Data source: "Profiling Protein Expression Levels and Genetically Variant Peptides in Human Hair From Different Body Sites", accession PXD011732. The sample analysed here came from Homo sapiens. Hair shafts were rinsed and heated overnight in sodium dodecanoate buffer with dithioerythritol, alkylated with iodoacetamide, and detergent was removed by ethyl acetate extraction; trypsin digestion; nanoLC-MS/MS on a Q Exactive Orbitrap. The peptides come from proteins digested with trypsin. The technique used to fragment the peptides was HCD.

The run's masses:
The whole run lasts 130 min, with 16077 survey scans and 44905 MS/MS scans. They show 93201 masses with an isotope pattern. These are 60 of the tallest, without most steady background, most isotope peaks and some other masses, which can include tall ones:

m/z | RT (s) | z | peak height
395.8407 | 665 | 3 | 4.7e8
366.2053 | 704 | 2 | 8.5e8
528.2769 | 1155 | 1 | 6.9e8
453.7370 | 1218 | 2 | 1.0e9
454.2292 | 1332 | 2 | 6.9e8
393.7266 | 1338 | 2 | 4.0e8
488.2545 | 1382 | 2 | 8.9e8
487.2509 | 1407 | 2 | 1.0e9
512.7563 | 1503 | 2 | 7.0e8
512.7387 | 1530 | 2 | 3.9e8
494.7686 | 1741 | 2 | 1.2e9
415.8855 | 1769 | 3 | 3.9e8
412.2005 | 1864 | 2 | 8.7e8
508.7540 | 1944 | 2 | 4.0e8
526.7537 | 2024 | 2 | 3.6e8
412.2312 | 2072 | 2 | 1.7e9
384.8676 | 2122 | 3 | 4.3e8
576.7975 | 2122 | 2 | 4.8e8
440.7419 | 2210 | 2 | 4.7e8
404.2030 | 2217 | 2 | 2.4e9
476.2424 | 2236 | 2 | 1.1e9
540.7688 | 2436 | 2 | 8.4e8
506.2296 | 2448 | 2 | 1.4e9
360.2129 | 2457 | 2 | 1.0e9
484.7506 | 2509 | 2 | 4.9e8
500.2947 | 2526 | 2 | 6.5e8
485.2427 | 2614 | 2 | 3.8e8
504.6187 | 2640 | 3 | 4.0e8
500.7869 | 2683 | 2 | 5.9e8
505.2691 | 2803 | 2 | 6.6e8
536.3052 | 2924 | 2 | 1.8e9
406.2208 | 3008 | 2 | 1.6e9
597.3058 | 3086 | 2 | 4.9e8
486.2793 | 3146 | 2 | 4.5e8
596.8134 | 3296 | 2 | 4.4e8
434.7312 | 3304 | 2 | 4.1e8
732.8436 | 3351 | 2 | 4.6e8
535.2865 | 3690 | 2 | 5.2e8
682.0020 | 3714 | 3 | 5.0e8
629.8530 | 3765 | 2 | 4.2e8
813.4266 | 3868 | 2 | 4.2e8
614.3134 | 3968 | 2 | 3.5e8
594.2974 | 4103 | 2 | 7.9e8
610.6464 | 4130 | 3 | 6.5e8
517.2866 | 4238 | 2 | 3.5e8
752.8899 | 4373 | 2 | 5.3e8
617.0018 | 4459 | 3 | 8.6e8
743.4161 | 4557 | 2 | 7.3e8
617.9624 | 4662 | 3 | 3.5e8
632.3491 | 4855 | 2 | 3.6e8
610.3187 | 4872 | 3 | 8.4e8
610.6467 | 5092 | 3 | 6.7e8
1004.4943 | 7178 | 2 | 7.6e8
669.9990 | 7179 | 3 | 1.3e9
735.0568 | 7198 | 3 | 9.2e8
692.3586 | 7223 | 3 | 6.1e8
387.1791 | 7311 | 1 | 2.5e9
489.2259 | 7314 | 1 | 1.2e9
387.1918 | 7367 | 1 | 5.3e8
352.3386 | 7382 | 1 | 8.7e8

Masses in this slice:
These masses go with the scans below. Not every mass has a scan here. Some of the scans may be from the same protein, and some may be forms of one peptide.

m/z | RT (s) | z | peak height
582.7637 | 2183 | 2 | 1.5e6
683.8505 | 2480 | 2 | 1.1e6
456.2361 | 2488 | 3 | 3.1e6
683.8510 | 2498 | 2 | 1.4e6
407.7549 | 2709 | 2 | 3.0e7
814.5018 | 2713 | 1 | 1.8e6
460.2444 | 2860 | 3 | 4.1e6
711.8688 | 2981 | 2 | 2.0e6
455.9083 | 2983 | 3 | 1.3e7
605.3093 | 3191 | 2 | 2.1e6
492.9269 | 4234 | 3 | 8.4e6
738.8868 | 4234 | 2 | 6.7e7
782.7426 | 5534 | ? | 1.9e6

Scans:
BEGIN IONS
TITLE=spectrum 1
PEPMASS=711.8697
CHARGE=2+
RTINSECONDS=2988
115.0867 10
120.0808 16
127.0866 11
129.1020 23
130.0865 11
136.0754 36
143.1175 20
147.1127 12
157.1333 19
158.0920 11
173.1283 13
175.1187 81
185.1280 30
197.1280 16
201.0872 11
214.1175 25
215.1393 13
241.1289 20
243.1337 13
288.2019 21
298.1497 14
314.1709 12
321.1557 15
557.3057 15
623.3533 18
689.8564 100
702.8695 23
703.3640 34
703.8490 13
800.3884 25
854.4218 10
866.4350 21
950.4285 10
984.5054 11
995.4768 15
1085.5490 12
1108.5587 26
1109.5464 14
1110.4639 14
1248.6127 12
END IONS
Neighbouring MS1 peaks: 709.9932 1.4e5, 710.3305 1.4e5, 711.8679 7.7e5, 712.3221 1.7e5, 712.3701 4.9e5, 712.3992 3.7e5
Candidates:
#1 [+57.0215]-TRLENEIATYR: weak
Source protein: Keratin, type I cuticular Ha8 (KRT38, O76015) (or a close relative), if the peptide is right
Fragment assignments:
ion	m/z
y1	175.12
y5	623.35
y7	866.44
y8	995.48
y9	1108.56
b4	557.31
b6	800.39
b8	984.51
b9	1085.55
b10	1248.61
y1-NH3	158.09
y2-NH3	321.16
b2-NH3	298.15
precursor-H2O^2	702.87
precursor-NH3^2	703.36
int IA-CO	157.13
int IA	185.13
int LE-CO	215.14
int LE	243.13
int EIA	314.17
Y immonium	136.08

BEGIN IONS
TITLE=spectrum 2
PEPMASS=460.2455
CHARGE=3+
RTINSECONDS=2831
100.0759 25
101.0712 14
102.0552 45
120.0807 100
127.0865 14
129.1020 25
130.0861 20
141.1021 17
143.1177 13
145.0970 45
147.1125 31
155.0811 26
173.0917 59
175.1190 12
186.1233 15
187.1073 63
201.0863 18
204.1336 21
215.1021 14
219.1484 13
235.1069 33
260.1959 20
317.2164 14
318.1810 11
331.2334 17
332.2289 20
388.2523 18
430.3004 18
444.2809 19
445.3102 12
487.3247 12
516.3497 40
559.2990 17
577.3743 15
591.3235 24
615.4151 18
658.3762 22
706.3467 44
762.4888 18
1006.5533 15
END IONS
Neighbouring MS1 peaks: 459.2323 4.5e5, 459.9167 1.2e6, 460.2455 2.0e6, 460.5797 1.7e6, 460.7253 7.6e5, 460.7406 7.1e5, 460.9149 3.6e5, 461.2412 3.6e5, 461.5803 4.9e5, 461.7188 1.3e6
Candidates:
#1 TAAENDFVTLK[+42.0106]K: weak
Source protein: Keratin, type II cytoskeletal 2 epidermal (KRT2, P35908) (or a close relative), if the peptide is right
Fragment assignments:
ion	m/z
y1	147.11
y2	317.22
y3	430.30
y8	1006.55
b2	173.09
y1-H2O	129.10
y1-NH3	130.09
y9-H2O^2	559.30
b2-H2O	155.08
a2	145.10
E immonium	102.06
F immonium	120.08
K(ac) immonium	143.12

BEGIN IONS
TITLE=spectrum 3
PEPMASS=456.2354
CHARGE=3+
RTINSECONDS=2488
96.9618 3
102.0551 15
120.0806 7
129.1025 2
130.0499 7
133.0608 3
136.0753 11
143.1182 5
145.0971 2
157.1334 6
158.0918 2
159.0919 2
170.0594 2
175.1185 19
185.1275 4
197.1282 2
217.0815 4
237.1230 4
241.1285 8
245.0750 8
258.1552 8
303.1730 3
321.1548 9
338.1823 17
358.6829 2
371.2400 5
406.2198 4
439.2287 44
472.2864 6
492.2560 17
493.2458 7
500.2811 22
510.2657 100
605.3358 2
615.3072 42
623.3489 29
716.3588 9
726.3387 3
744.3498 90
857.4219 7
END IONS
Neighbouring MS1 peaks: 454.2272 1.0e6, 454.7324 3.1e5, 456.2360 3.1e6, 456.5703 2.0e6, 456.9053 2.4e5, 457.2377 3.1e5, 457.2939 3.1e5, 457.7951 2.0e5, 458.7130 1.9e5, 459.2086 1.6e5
Candidates:
#1 TRLEN[+0.9840]EIATYR: very strong
Source protein: Keratin, type I cuticular Ha8 (KRT38, O76015) (or a close relative)
Fragment assignments:
ion	m/z
y1	175.12
y2	338.18
y3	439.23
y4	510.27
y5	623.35
b2	258.16
b3	371.24
b4	500.28
b5	615.31
b6	744.35
y1-NH3	158.09
y2-NH3	321.15
y4-H2O	492.26
y5-H2O	605.34
y5-H2O^2	303.17
b2-NH3	241.13
b6-H2O	726.34
a4	472.29
a6	716.36
int IA-CO	157.13
int IA	185.13
int EN[+0.9840]-CO	217.08
int EN[+0.9840]	245.08
E immonium	102.06
Y immonium	136.08

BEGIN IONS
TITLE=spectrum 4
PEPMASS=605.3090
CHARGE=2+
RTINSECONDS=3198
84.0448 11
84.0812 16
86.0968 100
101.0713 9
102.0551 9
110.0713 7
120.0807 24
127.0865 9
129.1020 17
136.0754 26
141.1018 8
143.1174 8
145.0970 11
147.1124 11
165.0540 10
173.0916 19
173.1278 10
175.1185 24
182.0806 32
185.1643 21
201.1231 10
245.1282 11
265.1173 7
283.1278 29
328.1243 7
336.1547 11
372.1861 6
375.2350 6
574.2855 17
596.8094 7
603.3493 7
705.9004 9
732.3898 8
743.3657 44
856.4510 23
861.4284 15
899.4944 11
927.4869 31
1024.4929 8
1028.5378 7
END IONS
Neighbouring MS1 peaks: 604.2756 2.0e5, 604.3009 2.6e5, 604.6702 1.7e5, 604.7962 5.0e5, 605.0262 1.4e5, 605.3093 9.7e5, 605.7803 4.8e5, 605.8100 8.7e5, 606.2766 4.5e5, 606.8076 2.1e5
Candidates:
#1 TRLENEIATY: moderate
Source protein: Keratin, type I cuticular Ha8 (KRT38, O76015) (or a close relative), if the peptide is right
Fragment assignments:
ion	m/z
y1	182.08
y2	283.13
b6	743.37
b6^2	372.19
b7	856.45
b8	927.49
b9	1028.54
y2-H2O	265.12
y3-H2O	336.15
a8	899.49
int AT-CO	145.10
int AT	173.09
E-H2O immonium	84.04
L/I immonium	86.10
E immonium	102.06
Y immonium	136.08

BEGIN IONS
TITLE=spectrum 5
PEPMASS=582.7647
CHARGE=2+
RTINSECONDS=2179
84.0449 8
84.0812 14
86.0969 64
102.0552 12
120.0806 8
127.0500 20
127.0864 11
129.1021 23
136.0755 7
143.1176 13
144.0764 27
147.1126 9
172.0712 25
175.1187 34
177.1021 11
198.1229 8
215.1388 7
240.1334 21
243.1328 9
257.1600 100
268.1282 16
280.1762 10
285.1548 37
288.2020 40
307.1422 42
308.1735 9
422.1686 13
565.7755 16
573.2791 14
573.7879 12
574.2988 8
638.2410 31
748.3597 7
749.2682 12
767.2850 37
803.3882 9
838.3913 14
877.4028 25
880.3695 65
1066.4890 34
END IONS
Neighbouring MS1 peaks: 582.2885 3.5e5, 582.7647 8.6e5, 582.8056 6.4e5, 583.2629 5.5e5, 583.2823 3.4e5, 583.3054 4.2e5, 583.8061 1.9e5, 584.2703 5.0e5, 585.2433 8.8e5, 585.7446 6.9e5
Candidates:
#1 [+57.0215]-NLLESEDC[+57.0215]K: moderate
Source protein: Keratin, type I cuticular Ha8 (KRT38, O76015) (or a close relative), if the peptide is right
Fragment assignments:
ion	m/z
y1	147.11
y2	307.14
y3	422.17
y5	638.24
y6	767.29
y7	880.37
b1	172.07
b2	285.15
y1-H2O	129.10
y6-H2O	749.27
b2-NH3	268.13
a1	144.08
a2	257.16
int LE-CO	215.14
int LE	243.13
E-H2O immonium	84.04
K-NH3 immonium	84.08
L/I immonium	86.10
E immonium	102.06

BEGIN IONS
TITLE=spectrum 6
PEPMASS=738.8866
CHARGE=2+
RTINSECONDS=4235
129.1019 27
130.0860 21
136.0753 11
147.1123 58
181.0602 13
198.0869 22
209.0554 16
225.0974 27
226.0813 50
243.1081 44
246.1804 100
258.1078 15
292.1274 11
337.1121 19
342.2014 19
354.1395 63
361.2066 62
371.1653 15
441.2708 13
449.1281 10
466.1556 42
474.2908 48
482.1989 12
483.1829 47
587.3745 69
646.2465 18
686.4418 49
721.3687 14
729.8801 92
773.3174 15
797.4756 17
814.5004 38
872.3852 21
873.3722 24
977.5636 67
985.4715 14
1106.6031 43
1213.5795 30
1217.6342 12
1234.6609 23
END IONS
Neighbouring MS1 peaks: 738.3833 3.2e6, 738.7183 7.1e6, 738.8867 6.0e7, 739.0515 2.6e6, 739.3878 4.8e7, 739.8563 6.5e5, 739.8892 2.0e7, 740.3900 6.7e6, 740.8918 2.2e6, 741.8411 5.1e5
Candidates:
#1 QNQEYQVLLDVK: very strong
Source protein: Keratin, type I cuticular Ha8 (KRT38, O76015) (or a close relative)
Fragment assignments:
ion	m/z
y1	147.11
y2	246.18
y3	361.21
y4	474.29
y5	587.37
y6	686.44
y7	814.50
y8	977.56
y9	1106.60
y10	1234.66
b2	243.11
b3	371.17
y1-H2O	129.10
y1-NH3	130.09
y7-NH3	797.48
y10-NH3	1217.63
b2-H2O	225.10
b2-NH3	226.08
b3-NH3	354.14
b4-H2O	482.20
b4-NH3	483.18
b5-NH3	646.25
b6-H2O	773.32
b7-H2O	872.39
b7-NH3	873.37
b8-H2O	985.47
b10-H2O	1213.58
precursor-H2O^2	729.88
int QE	258.11
int YQ	292.13
int LLD	342.20
int VLLD	441.27
Y immonium	136.08

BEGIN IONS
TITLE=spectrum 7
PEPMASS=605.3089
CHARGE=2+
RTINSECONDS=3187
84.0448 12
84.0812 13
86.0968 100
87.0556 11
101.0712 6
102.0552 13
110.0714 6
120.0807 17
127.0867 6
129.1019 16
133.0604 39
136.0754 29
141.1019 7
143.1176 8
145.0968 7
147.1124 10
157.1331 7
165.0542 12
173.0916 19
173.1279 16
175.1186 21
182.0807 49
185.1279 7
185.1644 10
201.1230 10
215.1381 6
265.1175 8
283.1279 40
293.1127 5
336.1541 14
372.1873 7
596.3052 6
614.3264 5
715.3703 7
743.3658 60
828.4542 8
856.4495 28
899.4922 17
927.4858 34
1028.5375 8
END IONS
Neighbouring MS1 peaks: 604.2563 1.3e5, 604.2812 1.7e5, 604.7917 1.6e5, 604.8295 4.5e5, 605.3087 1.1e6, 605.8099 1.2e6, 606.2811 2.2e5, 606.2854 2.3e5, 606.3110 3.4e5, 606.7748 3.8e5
Candidates:
#1 TRLENEIATY: very strong
Source protein: Keratin, type I cuticular Ha8 (KRT38, O76015) (or a close relative)
Fragment assignments:
ion	m/z
y1	182.08
y2	283.13
b5	614.33
b6	743.37
b6^2	372.19
b7	856.45
b8	927.49
b9	1028.54
y2-H2O	265.12
y3-H2O	336.15
a6	715.37
a7	828.45
a8	899.49
precursor-H2O^2	596.31
int AT-CO	145.10
int IA-CO	157.13
int AT	173.09
int IA	185.13
E-H2O immonium	84.04
L/I immonium	86.10
N immonium	87.06
E immonium	102.06
Y immonium	136.08

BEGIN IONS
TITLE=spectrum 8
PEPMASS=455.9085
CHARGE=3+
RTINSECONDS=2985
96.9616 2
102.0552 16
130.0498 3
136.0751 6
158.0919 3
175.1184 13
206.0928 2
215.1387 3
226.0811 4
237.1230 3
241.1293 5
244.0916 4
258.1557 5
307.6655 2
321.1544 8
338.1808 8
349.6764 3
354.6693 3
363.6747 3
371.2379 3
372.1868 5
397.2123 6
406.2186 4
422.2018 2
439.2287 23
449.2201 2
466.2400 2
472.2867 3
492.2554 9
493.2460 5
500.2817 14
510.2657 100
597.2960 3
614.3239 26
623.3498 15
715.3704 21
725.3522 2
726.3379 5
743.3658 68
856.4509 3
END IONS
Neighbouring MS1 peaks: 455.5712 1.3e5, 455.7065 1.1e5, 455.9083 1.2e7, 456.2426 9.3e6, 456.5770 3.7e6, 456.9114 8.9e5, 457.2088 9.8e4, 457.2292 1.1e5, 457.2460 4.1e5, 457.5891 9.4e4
Compared with scan 3, the neutral mass is about 0.98 Da lighter. The peaks in common include scan 3's b2, b3, b4, y1, y2, y3, y4 and y5. Shifted by that mass: scan 3's b5 to 614.32, b6 to 743.37.
Candidates:
#1 TRLENEIATYR: very strong
Source protein: Keratin, type I cuticular Ha8 (KRT38, O76015) (or a close relative)
Fragment assignments:
ion	m/z
y1	175.12
y2	338.18
y3	439.23
y4	510.27
y5	623.35
b2	258.16
b3	371.24
b4	500.28
b5	614.32
b5^2	307.67
b6	743.37
b6^2	372.19
b7	856.45
y1-NH3	158.09
y2-NH3	321.15
y3-NH3	422.20
y4-H2O	492.26
b2-NH3	241.13
b5-NH3	597.30
b6-H2O	725.35
b6-NH3	726.34
b6-NH3^2	363.67
a4	472.29
a6	715.37
int EN-H2O	226.08
int EN	244.09
E immonium	102.06
Y immonium	136.08

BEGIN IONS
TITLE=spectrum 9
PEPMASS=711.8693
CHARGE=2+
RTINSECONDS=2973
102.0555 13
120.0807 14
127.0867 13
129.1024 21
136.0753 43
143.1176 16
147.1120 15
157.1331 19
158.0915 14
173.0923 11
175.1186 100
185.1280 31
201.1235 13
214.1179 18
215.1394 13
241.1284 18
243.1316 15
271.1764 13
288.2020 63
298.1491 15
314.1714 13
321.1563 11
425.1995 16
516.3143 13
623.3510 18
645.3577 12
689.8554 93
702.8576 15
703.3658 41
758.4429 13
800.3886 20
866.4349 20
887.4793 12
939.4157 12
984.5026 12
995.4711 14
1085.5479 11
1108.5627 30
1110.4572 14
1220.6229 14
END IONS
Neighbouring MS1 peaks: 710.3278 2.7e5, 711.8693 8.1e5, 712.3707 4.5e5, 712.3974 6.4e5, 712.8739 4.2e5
Compared with scan 8, the neutral mass is about 57.02 Da heavier. Recurring here: that scan's y1 and y5. Moved by the same mass: scan 8's b6 to 800.39.
Candidates:
#1 [+57.0215]-TRLENEIATYR: weak
Source protein: Keratin, type I cuticular Ha8 (KRT38, O76015) (or a close relative), if the peptide is right
Fragment assignments:
ion	m/z
y1	175.12
y5	623.35
y7	866.43
y8	995.47
y9	1108.56
b6	800.39
b8	984.50
b9	1085.55
y1-NH3	158.09
y2-NH3	321.16
b2-NH3	298.15
precursor-H2O^2	702.86
int IA-CO	157.13
int AT	173.09
int IA	185.13
int LE-CO	215.14
int LE	243.13
int EIA	314.17
E immonium	102.06
Y immonium	136.08

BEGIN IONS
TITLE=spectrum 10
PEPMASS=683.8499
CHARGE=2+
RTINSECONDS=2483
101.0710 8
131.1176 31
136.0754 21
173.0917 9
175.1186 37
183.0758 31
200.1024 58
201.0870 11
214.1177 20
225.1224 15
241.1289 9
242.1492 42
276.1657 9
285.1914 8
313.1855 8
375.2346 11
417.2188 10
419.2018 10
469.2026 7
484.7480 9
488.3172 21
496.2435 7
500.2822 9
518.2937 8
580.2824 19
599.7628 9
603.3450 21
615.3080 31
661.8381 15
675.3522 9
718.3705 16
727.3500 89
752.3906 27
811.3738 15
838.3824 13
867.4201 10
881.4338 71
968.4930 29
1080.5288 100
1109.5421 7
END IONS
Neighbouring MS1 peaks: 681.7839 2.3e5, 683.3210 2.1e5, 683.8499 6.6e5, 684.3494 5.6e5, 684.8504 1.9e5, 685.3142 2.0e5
The same neutral mass as scan 3, in a different charge state and at about the same time. Shared peaks include that scan's b4, b5 and y1.
Candidates:
#1 TRLEN[+0.9840]EIATYR: moderate
Source protein: Keratin, type I cuticular Ha8 (KRT38, O76015) (or a close relative), if the peptide is right
Fragment assignments:
ion	m/z
y1	175.12
y6	752.39
y7	867.42
y9	1109.54
b4	500.28
b5	615.31
b2-NH3	241.13
Y immonium	136.08

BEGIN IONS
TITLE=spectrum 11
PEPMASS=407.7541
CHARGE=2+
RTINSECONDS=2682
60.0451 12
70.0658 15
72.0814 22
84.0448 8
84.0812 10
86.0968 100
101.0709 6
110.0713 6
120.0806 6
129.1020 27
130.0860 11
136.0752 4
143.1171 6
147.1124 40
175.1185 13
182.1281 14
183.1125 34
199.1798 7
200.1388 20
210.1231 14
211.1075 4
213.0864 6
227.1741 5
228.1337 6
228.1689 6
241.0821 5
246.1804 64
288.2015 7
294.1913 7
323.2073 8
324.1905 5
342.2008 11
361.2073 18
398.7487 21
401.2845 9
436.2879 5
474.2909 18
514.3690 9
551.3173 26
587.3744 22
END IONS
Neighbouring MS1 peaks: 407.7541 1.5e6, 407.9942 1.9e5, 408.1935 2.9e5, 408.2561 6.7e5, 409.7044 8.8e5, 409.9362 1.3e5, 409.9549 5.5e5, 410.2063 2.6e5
Against scan 6, this peptide measures about 662.27 Da lighter. Recurring here: scan 6's y1, y2, y3, y4 and y5.
Candidates:
#1 QVLLDVK: very strong
Source protein: Keratin, type I cuticular Ha8 (KRT38, O76015) (or a close relative)
Fragment assignments:
ion	m/z
y1	147.11
y2	246.18
y3	361.21
y4	474.29
y5	587.37
y5^2	294.19
b2	228.13
y1-H2O	129.10
y1-NH3	130.09
y2-H2O	228.17
b2-H2O	210.12
b2-NH3	211.11
b3-H2O	323.21
b3-NH3	324.19
b4-H2O	436.29
b5-H2O	551.32
a1	101.07
a2	200.14
precursor-H2O^2	398.75
int LL-CO	199.18
int LL	227.17
int LLD	342.20
V immonium	72.08
Q-NH3 immonium	84.04
K-NH3 immonium	84.08
L/I immonium	86.10

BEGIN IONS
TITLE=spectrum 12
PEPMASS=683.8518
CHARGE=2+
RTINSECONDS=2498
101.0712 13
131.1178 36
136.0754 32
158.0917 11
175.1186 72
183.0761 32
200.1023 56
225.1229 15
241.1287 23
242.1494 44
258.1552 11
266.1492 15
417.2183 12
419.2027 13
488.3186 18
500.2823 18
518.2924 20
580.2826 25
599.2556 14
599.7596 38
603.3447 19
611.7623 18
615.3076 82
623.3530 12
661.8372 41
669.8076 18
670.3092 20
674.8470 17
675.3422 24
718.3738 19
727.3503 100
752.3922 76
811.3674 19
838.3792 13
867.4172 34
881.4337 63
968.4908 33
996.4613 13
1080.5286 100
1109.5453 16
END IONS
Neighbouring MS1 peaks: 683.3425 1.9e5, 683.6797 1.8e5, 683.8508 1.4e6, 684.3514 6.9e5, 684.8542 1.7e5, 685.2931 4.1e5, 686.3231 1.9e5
Same neutral mass as scan 3, in a different charge state and at about the same time. Recurring here: that scan's b2, b4, b5, y1 and y5.
Candidates:
#1 TRLEN[+0.9840]EIATYR: very strong
Source protein: Keratin, type I cuticular Ha8 (KRT38, O76015) (or a close relative)
Fragment assignments:
ion	m/z
y1	175.12
y5	623.35
y6	752.39
y7	867.42
y8	996.46
y9	1109.55
b2	258.16
b4	500.28
b5	615.31
y1-NH3	158.09
b2-NH3	241.13
precursor-H2O^2	674.85
precursor-NH3^2	675.34
Y immonium	136.08

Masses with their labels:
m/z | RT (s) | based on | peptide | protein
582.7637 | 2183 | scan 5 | [+57.0215]-NLLESEDC[+57.0215]K (uncertain) | KRT38 (or a close relative), if the peptide is right
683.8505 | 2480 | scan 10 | TRLEN[+0.9840]EIATYR (uncertain) | KRT38 (or a close relative), if the peptide is right
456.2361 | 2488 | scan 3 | TRLEN[+0.9840]EIATYR | KRT38 (or a close relative)
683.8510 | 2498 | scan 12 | TRLEN[+0.9840]EIATYR | KRT38 (or a close relative)
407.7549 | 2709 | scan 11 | QVLLDVK | KRT38 (or a close relative)
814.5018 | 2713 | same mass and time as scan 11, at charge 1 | QVLLDVK | KRT38 (or a close relative)
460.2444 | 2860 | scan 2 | TAAENDFVTLK[+42.0106]K (only a guess) | KRT2 (or a close relative), if the peptide is right
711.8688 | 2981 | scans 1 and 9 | [+57.0215]-TRLENEIATYR (uncertain) | KRT38 (or a close relative), if the peptide is right
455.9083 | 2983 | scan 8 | TRLENEIATYR | KRT38 (or a close relative)
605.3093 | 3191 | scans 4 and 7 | TRLENEIATY | KRT38 (or a close relative)
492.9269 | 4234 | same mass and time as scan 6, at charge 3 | QNQEYQVLLDVK | KRT38 (or a close relative)
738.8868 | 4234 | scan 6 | QNQEYQVLLDVK | KRT38 (or a close relative)
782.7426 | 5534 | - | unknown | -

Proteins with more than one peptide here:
- Scans 3, 6, 7, 8, 11 and 12: 4 peptides of Keratin, type I cuticular Ha8 (KRT38, O76015). These scans cover residues 383-405 of its 456 residues. 2 of the peptides could also come from a close relative. Scans 1, 4, 5, 9 and 10 may belong here too.